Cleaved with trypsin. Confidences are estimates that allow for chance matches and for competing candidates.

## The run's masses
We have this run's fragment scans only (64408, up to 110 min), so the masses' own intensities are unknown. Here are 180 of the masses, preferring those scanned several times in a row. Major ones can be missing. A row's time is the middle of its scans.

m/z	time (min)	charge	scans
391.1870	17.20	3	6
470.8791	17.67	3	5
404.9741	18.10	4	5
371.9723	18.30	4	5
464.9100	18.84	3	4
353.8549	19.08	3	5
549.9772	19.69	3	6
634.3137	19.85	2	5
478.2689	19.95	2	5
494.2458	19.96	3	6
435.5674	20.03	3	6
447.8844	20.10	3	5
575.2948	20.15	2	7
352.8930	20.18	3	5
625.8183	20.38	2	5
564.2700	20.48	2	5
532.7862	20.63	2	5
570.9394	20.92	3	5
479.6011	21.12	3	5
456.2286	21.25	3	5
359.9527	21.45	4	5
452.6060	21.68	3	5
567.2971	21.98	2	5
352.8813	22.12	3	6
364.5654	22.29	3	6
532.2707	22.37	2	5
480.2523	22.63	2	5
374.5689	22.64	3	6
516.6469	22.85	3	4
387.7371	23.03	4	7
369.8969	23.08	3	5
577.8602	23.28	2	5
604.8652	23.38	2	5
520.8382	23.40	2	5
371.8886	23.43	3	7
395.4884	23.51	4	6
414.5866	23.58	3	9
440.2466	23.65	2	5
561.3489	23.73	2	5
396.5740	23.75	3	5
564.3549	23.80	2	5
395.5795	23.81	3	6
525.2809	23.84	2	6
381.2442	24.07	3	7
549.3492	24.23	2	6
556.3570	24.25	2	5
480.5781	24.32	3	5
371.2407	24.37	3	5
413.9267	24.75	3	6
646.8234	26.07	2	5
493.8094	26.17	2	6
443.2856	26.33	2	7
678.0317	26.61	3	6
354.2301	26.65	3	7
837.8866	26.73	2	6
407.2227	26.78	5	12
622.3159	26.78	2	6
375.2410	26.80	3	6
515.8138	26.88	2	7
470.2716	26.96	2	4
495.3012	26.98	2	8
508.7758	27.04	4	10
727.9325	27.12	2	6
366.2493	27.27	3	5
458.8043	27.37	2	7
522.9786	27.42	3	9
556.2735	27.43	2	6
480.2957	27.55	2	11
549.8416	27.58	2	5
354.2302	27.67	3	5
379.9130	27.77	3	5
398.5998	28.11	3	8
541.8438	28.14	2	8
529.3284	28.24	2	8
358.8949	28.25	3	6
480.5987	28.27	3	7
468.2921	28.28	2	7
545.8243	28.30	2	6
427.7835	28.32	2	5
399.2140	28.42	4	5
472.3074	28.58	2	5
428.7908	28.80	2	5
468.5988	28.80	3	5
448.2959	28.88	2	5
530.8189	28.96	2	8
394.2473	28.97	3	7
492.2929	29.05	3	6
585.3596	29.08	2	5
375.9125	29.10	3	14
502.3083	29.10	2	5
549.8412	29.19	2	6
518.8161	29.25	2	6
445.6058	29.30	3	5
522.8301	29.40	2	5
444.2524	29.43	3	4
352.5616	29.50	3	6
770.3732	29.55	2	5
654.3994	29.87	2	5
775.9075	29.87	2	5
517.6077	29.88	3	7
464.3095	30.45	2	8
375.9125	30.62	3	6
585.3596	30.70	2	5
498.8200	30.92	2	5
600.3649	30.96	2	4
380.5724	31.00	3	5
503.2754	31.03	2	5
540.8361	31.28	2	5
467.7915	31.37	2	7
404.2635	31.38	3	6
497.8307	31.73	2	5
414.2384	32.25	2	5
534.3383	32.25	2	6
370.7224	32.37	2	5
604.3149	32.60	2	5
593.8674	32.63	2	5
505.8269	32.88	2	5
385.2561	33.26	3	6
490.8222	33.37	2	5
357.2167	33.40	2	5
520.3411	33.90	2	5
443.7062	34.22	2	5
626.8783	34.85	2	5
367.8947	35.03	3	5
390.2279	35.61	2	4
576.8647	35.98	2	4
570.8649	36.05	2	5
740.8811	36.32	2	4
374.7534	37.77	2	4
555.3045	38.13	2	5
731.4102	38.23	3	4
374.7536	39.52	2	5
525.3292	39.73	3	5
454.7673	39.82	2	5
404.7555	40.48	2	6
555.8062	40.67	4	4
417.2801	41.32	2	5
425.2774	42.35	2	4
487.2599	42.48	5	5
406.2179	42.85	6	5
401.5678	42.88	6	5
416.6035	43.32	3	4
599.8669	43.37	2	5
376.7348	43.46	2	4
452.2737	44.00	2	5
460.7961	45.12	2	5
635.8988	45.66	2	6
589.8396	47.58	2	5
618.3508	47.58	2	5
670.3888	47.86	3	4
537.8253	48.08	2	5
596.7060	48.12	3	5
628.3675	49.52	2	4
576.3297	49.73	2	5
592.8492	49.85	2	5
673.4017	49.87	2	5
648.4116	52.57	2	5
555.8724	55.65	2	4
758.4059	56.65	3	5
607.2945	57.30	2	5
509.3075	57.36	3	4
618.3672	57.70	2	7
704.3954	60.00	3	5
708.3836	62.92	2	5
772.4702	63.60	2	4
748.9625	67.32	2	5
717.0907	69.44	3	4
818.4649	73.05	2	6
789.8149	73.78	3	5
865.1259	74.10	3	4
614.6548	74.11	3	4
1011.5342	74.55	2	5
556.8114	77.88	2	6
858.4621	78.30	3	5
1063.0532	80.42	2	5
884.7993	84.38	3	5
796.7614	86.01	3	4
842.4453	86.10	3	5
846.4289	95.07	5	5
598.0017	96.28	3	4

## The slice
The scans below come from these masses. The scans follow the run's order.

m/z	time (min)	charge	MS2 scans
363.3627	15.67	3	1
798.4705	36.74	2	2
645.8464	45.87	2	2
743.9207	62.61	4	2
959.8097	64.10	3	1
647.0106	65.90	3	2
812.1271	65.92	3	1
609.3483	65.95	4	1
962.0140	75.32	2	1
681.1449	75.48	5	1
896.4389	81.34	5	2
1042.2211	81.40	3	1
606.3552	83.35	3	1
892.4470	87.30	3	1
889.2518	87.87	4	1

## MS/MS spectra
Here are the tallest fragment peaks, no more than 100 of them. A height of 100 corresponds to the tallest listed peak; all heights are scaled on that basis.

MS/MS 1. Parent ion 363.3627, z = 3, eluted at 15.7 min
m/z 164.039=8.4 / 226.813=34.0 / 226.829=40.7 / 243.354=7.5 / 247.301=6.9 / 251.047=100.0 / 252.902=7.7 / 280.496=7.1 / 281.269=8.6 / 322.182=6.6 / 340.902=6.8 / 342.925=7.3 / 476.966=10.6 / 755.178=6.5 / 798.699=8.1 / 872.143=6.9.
Explained peaks: nothing assigned
What it could be: unknown

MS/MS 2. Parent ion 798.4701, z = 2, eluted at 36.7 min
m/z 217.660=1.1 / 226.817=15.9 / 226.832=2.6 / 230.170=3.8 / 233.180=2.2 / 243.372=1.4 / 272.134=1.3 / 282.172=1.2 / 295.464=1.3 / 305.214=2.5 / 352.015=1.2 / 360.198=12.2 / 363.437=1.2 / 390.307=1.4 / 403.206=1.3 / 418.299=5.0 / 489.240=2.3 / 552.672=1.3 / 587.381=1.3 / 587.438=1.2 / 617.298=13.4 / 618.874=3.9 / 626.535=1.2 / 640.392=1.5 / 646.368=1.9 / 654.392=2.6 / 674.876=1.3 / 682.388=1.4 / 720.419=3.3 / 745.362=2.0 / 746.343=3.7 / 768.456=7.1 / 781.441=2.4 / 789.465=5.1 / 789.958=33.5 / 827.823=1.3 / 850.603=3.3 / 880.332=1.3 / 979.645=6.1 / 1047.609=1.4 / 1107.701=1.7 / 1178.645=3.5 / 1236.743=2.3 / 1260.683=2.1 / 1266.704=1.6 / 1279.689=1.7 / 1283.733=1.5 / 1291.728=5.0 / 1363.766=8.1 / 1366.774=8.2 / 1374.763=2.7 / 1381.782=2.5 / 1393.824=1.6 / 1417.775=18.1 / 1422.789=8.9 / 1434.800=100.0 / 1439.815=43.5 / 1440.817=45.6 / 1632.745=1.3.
Explained peaks:
ion	m/z
y3	360.20
y4	489.24
y5	617.30
y6	746.34
y7	1178.65
b1	418.30
b2	850.60
b3	979.65
b4	1107.70
b5	1236.74
b5++	618.87
b6++	654.39
y2-NH3	272.13
a1	390.31
precursor-H2O++	789.47
precursor-NH3++	789.96
intact tag	305.21
What it could be: {"(tmtpro)-LK(tmtpro)EQEANR": 0.99}

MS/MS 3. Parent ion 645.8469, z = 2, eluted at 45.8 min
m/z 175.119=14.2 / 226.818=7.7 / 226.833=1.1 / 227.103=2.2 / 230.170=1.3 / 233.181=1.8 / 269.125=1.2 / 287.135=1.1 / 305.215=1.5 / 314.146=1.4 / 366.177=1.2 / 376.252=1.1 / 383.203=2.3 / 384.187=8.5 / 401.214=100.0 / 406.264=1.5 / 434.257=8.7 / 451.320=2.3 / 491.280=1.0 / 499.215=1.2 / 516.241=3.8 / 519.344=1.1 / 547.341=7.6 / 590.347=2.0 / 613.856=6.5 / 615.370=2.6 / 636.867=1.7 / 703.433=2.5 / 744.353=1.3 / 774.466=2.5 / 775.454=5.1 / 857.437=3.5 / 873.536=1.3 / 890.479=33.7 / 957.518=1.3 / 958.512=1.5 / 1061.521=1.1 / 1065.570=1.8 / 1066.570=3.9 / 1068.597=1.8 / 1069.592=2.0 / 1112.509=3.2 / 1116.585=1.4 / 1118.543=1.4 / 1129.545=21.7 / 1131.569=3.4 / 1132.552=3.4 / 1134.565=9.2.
Explained peaks:
ion	m/z
y1	175.12
y3	401.21
y4	516.24
y6	744.35
y7	857.44
b1	434.26
b2	547.34
b4	775.45
b5	890.48
b7	1116.59
y2-NH3	287.14
y3-H2O	383.20
y3-NH3	384.19
y4-NH3	499.22
a1	406.26
a2	519.34
internal PE	227.10
intact tag	305.22
What it could be: {"(tmtpro)-ELVEDPER": 0.99}

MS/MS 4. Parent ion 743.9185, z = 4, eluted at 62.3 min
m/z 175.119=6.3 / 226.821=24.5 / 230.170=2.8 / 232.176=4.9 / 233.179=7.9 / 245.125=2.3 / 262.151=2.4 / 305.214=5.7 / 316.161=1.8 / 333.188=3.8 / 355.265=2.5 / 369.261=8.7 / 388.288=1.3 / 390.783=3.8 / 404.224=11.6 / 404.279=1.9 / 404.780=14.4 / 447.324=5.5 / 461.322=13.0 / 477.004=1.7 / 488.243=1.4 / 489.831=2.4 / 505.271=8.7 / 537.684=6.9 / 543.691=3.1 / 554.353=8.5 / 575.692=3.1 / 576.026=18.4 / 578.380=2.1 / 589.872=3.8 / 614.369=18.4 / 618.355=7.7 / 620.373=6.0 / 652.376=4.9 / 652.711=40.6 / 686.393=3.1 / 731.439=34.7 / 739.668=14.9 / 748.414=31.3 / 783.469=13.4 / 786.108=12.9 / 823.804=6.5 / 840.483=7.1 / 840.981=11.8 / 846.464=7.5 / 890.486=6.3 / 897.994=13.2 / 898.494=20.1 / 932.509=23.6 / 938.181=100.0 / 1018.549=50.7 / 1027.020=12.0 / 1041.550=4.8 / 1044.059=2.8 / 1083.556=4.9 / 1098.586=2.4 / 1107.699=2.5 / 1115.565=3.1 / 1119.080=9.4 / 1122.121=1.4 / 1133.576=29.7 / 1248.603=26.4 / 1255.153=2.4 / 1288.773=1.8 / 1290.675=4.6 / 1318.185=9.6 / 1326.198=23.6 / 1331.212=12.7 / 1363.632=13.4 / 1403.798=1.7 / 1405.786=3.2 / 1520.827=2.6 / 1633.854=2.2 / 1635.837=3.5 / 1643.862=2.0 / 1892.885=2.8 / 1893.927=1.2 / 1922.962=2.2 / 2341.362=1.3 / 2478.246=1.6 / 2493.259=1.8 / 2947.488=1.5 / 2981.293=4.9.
Explained peaks:
ion	m/z
y1	175.12
y8	898.49
b1++	369.26
b2++	404.78
b3++	461.32
b5	1107.70
b5++	554.35
b6++	589.87
intact tag	305.21
What it could be: {"(tmtpro)-K(tmtpro)AIDAAERAQPEWEALPAIER": 0.40}

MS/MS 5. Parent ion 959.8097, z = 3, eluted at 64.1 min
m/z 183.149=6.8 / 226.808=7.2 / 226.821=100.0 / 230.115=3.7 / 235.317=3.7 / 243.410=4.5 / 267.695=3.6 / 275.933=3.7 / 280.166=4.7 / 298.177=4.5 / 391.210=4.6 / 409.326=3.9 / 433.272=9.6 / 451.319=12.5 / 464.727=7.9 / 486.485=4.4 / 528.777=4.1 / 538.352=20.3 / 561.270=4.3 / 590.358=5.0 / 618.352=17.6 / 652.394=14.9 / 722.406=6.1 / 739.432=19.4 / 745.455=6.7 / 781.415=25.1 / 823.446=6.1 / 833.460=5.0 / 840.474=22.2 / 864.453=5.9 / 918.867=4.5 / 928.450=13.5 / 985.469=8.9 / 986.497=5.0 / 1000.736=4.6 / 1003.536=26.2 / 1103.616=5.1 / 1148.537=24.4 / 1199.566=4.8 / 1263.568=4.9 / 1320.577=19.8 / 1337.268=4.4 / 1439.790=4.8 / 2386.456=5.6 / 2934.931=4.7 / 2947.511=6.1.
Explained peaks:
ion	m/z
y1	451.32
y2	538.35
y3	652.39
y4	739.43
y5	840.47
y6	1003.54
b1	433.27
b4	618.35
b5	781.42
b6	928.45
b7	985.47
b8	1148.54
b9	1263.57
b10	1320.58
y4-NH3	722.41
y5-NH3	823.45
b6-CH4SO	864.45
b9-CH4SO	1199.57
a4	590.36
internal PLS-H2O	280.17
internal PLS	298.18
What it could be: {"(tmtpro)-QGGAYM(ox)GYN(deam)GPLSASVYTSNSK(tmtpro)": 0.90}

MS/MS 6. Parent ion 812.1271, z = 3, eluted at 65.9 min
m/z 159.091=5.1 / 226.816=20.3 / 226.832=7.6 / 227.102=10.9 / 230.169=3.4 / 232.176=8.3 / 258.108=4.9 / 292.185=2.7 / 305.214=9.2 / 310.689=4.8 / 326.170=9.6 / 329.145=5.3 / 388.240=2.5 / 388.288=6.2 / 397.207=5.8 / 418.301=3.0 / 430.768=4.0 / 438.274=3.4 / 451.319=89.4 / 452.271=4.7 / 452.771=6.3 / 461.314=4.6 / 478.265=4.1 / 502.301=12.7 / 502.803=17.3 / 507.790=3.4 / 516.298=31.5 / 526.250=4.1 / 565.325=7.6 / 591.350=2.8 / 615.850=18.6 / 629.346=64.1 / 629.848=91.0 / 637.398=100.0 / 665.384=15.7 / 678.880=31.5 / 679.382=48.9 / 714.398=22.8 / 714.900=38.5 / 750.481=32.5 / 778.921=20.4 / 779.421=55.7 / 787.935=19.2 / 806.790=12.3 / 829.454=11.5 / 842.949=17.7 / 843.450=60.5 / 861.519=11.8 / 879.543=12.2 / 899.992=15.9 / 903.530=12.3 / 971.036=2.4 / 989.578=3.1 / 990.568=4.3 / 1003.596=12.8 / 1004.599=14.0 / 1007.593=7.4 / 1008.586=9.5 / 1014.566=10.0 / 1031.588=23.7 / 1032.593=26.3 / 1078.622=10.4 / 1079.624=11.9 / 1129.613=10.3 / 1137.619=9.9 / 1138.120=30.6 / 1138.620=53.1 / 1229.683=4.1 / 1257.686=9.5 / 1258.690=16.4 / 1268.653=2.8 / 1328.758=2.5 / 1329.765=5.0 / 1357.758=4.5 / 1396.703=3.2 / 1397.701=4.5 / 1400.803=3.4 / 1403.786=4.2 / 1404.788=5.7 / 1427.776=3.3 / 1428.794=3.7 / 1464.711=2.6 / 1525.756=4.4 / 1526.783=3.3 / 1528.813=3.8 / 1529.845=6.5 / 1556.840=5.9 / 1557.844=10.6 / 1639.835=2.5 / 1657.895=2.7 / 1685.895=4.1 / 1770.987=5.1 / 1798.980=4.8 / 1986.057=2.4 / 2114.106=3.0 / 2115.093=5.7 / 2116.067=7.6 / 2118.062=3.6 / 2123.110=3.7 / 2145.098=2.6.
Explained peaks:
ion	m/z
y1	451.32
y2	637.40
y3	750.48
y5	1007.59
y6	1078.62
y9	1403.79
b1	461.31
b4++	388.24
b5	903.53
b5++	452.27
b6	1031.59
b6++	516.30
b8	1257.69
b8++	629.35
b9++	678.88
b10++	714.40
b11	1556.84
b11++	778.92
b12++	842.95
y2-NH3++	310.69
y4-NH3	861.52
y5-H2O	989.58
b6-NH3	1014.57
b6-NH3++	507.79
a6	1003.60
a8	1229.68
internal PEV	326.17
internal AEQ	329.15
internal PEVA	397.21
internal PEVAE	526.25
imm(W)	159.09
intact tag	305.21
b8++ 13C	629.85
b9++ 13C	679.38
b10++ 13C	714.90
a6 13C	1004.60
b6 13C	1032.59
y6 13C	1079.62
y9 13C	1404.79
b11 13C	1557.84
What it could be: {"(tmtpro)-RLNSQQPEVAEQLWK(tmtpro)": 0.99}

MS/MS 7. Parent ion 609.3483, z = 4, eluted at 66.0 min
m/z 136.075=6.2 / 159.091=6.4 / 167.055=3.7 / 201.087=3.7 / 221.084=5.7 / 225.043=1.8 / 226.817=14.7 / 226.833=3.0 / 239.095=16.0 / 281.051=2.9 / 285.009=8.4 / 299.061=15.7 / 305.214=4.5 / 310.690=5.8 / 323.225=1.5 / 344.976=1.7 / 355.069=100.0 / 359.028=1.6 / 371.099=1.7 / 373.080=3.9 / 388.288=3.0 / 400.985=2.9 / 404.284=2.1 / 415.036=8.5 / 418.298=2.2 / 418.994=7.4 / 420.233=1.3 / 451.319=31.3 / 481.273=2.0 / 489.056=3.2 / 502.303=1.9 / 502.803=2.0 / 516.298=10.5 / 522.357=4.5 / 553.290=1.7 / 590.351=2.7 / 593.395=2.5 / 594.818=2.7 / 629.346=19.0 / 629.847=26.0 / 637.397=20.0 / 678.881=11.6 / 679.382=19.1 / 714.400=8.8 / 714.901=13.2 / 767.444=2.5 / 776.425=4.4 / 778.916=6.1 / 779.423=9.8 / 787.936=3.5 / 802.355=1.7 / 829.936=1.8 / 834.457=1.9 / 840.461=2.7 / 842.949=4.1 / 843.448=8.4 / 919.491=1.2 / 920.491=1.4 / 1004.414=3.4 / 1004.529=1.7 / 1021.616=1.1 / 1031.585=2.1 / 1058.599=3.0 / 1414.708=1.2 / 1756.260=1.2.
Same neutral mass as scan 6, at another charge and at about the same time. Recurring here: scan 6's b6++, b8++, b9++, b10++, b11++, b12++, y1 and y2.
Explained peaks:
ion	m/z
y1	451.32
y2	637.40
b6	1031.59
b6++	516.30
b8++	629.35
b9++	678.88
b10++	714.40
b11++	778.92
b12++	842.95
y2-NH3++	310.69
imm(W)	159.09
intact tag	305.21
b8++ 13C	629.85
b9++ 13C	679.38
b10++ 13C	714.90
b11++ 13C	779.42
What it could be: {"(tmtpro)-RLNSQQPEVAEQLWK(tmtpro)": 0.98}

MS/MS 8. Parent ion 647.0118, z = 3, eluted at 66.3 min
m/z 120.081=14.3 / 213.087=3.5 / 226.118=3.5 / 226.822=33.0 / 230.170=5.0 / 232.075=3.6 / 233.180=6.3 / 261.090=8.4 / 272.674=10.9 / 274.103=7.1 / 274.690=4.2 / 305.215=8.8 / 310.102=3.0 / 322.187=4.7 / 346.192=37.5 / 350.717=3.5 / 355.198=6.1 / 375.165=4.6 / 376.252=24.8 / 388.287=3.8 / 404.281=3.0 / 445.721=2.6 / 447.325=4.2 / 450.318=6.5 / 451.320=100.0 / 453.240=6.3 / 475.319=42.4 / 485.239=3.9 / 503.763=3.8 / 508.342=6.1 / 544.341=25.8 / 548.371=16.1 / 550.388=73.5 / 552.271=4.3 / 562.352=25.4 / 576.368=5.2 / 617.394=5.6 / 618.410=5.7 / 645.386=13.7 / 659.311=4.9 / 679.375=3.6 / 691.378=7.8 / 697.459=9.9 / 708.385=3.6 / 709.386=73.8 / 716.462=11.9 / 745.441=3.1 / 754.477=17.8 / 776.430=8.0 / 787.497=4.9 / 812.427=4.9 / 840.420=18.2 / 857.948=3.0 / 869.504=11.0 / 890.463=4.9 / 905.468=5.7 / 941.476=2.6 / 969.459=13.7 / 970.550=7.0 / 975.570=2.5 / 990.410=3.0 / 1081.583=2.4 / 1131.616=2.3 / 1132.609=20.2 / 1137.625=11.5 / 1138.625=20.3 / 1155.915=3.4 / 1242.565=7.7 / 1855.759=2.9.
Explained peaks:
ion	m/z
y1	451.32
y2	550.39
y3	697.46
y4	754.48
y5	869.50
y6	970.55
b1	376.25
b2	475.32
b3	562.35
b4	709.39
b5	840.42
b9	1242.57
y7-H2O	1081.58
b3-H2O	544.34
b4-CH4SO	645.39
b4-H2O	691.38
b5-CH4SO	776.43
b6-CH4SO	905.47
a2	447.33
a5	812.43
internal ME	261.09
internal TDG	274.10
imm(F)	120.08
intact tag	305.22
What it could be: {"(tmtpro)-AVSM(ox)METDGFVK(tmtpro)": 0.99}

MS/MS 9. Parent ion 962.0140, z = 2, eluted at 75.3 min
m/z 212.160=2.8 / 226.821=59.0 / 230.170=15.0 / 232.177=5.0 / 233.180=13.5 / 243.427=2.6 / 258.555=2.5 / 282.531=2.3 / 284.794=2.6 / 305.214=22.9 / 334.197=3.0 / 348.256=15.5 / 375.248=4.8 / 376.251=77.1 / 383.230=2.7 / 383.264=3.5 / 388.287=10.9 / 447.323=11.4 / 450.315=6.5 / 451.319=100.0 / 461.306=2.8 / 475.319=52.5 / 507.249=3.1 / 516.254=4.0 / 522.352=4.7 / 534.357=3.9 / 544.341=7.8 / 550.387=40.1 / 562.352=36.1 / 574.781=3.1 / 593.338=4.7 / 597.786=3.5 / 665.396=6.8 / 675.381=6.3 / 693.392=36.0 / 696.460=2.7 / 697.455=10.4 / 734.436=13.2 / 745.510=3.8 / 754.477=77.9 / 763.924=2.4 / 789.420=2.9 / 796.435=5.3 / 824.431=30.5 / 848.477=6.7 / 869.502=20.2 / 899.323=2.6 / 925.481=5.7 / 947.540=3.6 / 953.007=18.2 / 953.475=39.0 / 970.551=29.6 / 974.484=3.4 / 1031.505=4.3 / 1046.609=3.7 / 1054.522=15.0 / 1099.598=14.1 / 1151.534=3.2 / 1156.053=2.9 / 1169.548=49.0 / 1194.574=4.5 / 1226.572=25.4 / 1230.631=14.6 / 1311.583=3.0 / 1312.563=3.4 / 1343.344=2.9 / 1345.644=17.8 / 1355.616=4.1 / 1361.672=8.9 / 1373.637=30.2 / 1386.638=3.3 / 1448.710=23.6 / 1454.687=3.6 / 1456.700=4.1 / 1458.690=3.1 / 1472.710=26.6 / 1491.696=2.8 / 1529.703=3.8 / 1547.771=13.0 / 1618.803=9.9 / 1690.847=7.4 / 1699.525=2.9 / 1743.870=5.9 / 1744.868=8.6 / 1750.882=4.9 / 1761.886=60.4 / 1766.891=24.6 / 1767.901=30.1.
Relative to scan 8, the neutral mass is about 16.00 Da lighter. The peaks in common include scan 8's b2, b3, y1, y2, y3, y4, y5 and y6. Shifted by that mass: that scan's b4 to 693.39, b5 to 824.43, b9 to 1226.57.
Explained peaks:
ion	m/z
y1	451.32
y2	550.39
y3	697.46
y4	754.48
y5	869.50
y6	970.55
y7	1099.60
y8	1230.63
y9	1361.67
y10	1448.71
y11	1547.77
b1	376.25
b2	475.32
b3	562.35
b4	693.39
b5	824.43
b6	953.48
b7	1054.52
b8	1169.55
b9	1226.57
b10	1373.64
b11	1472.71
b3-H2O	544.34
b4-H2O	675.38
b8-H2O	1151.53
b10-H2O	1355.62
b11-H2O	1454.69
a1	348.26
a2	447.32
a3	534.36
a4	665.40
a5	796.44
a6	925.48
a10	1345.64
precursor-H2O++	953.01
intact tag	305.21
What it could be: {"(tmtpro)-AVSMMETDGFVK(tmtpro)": 0.99}

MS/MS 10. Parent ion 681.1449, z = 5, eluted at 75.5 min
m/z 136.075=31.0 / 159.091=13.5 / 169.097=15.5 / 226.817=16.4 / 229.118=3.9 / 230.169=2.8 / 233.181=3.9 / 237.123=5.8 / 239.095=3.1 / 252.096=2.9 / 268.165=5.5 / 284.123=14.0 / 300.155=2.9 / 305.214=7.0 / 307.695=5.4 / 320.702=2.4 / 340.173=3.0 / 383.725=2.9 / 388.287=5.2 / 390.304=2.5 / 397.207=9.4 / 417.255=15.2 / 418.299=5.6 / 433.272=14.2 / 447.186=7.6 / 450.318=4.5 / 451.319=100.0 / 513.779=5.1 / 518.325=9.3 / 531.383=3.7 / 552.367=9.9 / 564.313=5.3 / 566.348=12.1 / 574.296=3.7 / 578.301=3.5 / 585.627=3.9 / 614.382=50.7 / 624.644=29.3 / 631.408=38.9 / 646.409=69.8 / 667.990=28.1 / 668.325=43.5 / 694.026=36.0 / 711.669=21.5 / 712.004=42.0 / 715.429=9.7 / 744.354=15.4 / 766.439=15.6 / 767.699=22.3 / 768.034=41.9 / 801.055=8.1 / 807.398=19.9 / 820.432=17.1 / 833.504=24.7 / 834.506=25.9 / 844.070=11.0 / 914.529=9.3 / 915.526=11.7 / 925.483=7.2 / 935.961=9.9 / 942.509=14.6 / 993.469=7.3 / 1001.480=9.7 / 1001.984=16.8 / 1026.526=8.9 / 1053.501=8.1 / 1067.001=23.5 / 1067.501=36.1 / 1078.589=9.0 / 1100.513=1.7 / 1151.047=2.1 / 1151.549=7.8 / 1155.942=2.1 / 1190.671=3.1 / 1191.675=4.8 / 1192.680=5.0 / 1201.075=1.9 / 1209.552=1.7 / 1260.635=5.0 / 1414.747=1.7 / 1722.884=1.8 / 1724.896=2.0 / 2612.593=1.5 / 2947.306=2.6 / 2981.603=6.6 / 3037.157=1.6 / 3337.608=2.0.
Explained peaks:
ion	m/z
y1	451.32
y2	614.38
y2++	307.70
y3	715.43
b1	433.27
b2	564.31
b4	807.40
b5	993.47
b12++	935.96
b13++	1001.48
b13+++	667.99
b14++	1067.00
b14+++	711.67
b16++	1151.05
b16+++	767.70
internal PAV	268.17
internal AVE	300.16
internal PAVE	397.21
imm(Y)	136.08
imm(W)	159.09
intact tag	305.21
b13+++ 13C	668.33
b14+++ 13C	712.00
b16+++ 13C	768.03
b13++ 13C	1001.98
b14++ 13C	1067.50
What it could be: {"(tmtpro)-QMDQWVELNRHEMMPAVEASTYK(tmtpro)": 0.99}
Probable second peptide in the scan: (tmtpro)-LLDPPLHEFVPHTDEETK(tmtpro) (4+, m/z 682.12): b2 531.38, y2 552.37, b3 646.41, y5 925.48, y6 1026.53, y8 1260.64

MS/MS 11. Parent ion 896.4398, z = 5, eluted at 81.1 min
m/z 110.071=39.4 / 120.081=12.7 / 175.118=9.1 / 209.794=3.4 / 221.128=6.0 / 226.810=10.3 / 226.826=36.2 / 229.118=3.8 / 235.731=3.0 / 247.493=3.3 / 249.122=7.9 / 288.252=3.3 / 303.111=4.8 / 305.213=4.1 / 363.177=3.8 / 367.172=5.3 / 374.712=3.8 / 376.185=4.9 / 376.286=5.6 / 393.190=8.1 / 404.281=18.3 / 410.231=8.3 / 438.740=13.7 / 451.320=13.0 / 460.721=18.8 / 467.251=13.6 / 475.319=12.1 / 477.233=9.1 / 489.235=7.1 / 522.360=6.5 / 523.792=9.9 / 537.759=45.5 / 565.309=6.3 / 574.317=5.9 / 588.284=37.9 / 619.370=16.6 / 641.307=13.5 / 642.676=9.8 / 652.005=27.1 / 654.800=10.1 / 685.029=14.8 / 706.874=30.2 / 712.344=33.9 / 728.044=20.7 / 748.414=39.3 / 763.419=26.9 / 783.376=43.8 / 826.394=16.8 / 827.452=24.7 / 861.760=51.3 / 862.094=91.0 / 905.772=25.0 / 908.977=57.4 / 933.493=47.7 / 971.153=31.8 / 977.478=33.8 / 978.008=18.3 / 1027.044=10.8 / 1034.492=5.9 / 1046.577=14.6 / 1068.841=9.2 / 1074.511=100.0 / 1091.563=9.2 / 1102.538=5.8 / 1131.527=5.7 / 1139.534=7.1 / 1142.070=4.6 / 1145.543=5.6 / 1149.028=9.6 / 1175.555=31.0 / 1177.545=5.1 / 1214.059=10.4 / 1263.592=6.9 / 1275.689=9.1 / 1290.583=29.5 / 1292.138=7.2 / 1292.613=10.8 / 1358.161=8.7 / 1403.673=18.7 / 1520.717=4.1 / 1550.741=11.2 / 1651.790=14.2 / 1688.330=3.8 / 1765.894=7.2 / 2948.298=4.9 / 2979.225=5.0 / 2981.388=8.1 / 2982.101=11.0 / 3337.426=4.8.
Explained peaks:
ion	m/z
y1	175.12
y3	393.19
y5	641.31
y6	712.34
y7	783.38
y8++	460.72
y9++	489.24
y10	1074.51
y10++	537.76
y11	1175.56
y11++	588.28
y12	1290.58
y13	1403.67
y14	1550.74
y15	1651.79
y15++	826.39
y21++	1149.03
b1	404.28
b2	475.32
b4	619.37
b5	748.41
b8	933.49
b9	1046.58
b11	1275.69
b12++	706.87
b13++	763.42
b15++	827.45
b16++	908.98
b17+++	652.01
b18++	1027.04
b18+++	685.03
b19++	1091.56
b19+++	728.04
b20++	1142.07
b23++	1292.14
b23+++	861.76
a1	376.29
internal TF-CO	221.13
internal VE	229.12
internal TF	249.12
internal NGM	303.11
internal PGHA	363.18
internal TQH	367.17
internal FLD	376.19
internal TFLD	477.23
imm(H)	110.07
imm(F)	120.08
intact tag	305.21
b23+++ 13C	862.09
What it could be: {"(tmtpro)-VASGEAGGITQHIGAYHVETENGMITFLDTPGHAAFTSMR": 0.99}

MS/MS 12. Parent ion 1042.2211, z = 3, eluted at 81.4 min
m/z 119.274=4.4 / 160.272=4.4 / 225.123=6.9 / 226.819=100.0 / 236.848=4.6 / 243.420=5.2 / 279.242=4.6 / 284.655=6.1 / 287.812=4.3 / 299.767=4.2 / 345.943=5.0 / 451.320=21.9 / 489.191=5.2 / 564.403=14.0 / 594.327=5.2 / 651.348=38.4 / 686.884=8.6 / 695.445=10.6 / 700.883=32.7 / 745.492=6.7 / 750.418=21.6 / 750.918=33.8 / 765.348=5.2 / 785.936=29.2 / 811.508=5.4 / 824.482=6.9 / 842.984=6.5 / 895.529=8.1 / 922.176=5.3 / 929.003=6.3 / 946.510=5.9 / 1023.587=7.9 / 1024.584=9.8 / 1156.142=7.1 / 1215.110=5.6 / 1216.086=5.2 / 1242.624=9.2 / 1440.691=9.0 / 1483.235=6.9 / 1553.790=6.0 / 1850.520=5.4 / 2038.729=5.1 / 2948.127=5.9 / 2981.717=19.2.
Explained peaks:
ion	m/z
y1	451.32
y2	564.40
y3	695.45
y4	824.48
y5	895.53
y11	1440.69
y12	1553.79
b7++	594.33
b8++	651.35
b9++	700.88
b10++	750.42
b11++	785.94
b20++	1215.11
b10++ 13C	750.92
What it could be: {"(tmtpro)-RWDLSPQNVVAIGDSGNDAEMLK(tmtpro) picked at isotope +1": 0.99}

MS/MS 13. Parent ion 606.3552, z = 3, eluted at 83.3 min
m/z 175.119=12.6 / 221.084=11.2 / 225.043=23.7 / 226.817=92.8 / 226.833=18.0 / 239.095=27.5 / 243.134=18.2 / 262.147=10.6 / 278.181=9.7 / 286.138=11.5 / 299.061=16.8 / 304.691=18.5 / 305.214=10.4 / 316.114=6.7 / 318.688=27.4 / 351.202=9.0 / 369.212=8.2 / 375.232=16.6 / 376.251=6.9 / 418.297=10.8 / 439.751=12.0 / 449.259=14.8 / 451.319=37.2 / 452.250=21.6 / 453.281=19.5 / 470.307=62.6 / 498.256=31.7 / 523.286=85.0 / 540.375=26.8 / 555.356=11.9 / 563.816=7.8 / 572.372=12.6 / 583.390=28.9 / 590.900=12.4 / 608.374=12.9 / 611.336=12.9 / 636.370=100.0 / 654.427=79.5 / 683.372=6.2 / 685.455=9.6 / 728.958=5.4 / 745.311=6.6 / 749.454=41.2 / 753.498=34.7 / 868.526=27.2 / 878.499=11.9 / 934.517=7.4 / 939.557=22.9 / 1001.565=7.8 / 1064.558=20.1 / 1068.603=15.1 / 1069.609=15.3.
Explained peaks:
ion	m/z
y1	175.12
y4	470.31
y5	583.39
y6	654.43
y7	753.50
y8	868.53
y9	939.56
y10	1068.60
b1	452.25
b2	523.29
b3	636.37
b4	749.45
b5	878.50
b7	1064.56
y4-NH3	453.28
b3-CH4SO	572.37
b4-CH4SO	685.46
a3	608.37
internal LE	243.13
internal ADV	286.14
internal EAD	316.11
intact tag	305.21
y10 13C	1069.61
What it could be: {"(tmtpro)-M(ox)ALLEADVALPVVR": 0.99}

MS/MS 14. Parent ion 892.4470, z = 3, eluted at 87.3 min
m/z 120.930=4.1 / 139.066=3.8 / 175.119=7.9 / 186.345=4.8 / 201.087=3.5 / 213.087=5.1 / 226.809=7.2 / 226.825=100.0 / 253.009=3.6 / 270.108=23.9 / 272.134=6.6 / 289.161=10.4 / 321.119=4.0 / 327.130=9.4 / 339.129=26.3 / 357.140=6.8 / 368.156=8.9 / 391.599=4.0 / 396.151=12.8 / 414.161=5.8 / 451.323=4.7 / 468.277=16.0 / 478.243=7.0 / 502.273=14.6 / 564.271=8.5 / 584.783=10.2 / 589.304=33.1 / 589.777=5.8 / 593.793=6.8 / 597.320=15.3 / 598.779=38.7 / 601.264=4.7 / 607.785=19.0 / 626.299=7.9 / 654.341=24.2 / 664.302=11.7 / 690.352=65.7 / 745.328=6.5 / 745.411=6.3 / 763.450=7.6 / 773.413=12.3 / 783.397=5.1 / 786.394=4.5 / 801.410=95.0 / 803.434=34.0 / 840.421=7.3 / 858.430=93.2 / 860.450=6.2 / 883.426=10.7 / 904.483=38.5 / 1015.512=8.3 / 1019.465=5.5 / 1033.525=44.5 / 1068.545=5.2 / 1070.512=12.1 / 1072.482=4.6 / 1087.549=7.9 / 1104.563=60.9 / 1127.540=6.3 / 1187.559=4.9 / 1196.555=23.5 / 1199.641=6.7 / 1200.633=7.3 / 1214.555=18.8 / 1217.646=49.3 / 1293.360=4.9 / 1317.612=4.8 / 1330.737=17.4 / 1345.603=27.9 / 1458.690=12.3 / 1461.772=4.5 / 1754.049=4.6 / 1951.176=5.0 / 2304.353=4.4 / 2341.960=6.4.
Explained peaks:
ion	m/z
y1	175.12
y2	289.16
y4	502.27
y5	589.30
y6	690.35
y7	803.43
y8	904.48
y9	1033.53
y10	1104.56
y11	1217.65
y12	1330.74
y13	1461.77
b1	468.28
b2	597.32
b3	654.34
b4	801.41
b5	858.43
b7	1070.51
b8	1127.54
b9	1214.56
b10	1345.60
b11	1458.69
y2-NH3	272.13
y9-H2O	1015.51
y11-H2O	1199.64
b4-H2O	783.40
b5-H2O	840.42
b9-H2O	1196.56
a4	773.41
a10	1317.61
internal AE	201.09
internal PN(deam)	213.09
internal GPN(deam)	270.11
internal GPN(deam)G	327.13
internal PN(deam)GS	357.14
internal PN(deam)GSMI	601.26
What it could be: {"(tmtpro)-YEGFGPN(deam)GSMIIAETLTSNVNR": 0.98}

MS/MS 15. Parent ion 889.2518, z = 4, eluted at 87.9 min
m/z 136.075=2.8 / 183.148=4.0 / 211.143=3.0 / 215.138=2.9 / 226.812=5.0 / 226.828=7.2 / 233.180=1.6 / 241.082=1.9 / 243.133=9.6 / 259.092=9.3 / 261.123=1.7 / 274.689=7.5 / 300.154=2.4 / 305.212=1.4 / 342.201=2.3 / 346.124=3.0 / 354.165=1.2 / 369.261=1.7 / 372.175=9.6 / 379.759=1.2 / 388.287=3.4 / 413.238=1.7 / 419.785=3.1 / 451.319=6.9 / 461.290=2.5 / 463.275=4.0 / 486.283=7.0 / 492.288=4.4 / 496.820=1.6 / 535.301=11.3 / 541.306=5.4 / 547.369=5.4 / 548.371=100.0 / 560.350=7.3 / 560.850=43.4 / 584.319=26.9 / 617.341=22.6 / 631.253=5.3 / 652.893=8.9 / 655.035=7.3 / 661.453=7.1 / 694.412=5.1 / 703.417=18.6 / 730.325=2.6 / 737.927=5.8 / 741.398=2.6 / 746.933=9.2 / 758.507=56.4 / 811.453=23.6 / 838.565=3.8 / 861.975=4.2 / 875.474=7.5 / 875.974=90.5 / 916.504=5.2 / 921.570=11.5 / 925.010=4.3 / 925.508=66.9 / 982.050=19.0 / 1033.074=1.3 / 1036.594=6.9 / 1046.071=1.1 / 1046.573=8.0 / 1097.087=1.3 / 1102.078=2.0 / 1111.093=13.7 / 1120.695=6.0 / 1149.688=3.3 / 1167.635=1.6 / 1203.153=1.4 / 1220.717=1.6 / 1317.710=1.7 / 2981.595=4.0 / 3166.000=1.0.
Explained peaks:
ion	m/z
y1	451.32
y2	548.37
y2++	274.69
y3	661.45
y4	758.51
y4++	379.76
y5	921.57
y5++	461.29
y6	1036.59
y7	1149.69
y8	1220.72
b1++	369.26
b2	838.57
b2++	419.79
b4++	496.82
b6	1120.70
b6++	560.85
b8++	652.89
b9++	703.42
b10++	746.93
b11++	811.45
b12++	875.97
b13++	925.51
b14++	982.05
b15++	1046.57
b16++	1111.09
b17++	1167.64
b18++	1203.15
b9-H2O++	694.41
b10-H2O++	737.93
b13-H2O++	916.50
b16-H2O++	1102.08
internal PL-CO	183.15
internal PL	211.14
internal LE-CO	215.14
internal EE-H2O	241.08
internal LE	243.13
internal EE	259.09
internal YP	261.12
internal ALD	300.15
internal EVL	342.20
internal SEE	346.12
internal LEE-H2O	354.17
internal LEE	372.18
internal LALD	413.24
internal PSTSEE	631.25
imm(Y)	136.08
intact tag	305.21
What it could be: {"(tmtpro)-K(tmtpro)TPGGAPSTSEEVLEELALDYPLPK(tmtpro)": 0.99}

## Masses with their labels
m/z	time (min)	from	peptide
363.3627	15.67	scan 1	not assigned
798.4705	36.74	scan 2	(tmtpro)-LK(tmtpro)EQEANR
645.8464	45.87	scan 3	(tmtpro)-ELVEDPER
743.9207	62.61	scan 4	(tmtpro)-K(tmtpro)AIDAAERAQPEWEALPAIER (only a guess)
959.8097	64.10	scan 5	(tmtpro)-QGGAYM(ox)GYN(deam)GPLSASVYTSNSK(tmtpro)
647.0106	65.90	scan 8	(tmtpro)-AVSM(ox)METDGFVK(tmtpro)
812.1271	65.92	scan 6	(tmtpro)-RLNSQQPEVAEQLWK(tmtpro)
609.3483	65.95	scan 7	(tmtpro)-RLNSQQPEVAEQLWK(tmtpro)
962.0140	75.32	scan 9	(tmtpro)-AVSMMETDGFVK(tmtpro)
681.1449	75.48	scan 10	(tmtpro)-QMDQWVELNRHEMMPAVEASTYK(tmtpro)
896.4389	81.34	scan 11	(tmtpro)-VASGEAGGITQHIGAYHVETENGMITFLDTPGHAAFTSMR
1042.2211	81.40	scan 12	(tmtpro)-RWDLSPQNVVAIGDSGNDAEMLK(tmtpro) picked at isotope +1
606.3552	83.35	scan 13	(tmtpro)-M(ox)ALLEADVALPVVR
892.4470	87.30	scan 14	(tmtpro)-YEGFGPN(deam)GSMIIAETLTSNVNR
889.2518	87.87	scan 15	(tmtpro)-K(tmtpro)TPGGAPSTSEEVLEELALDYPLPK(tmtpro)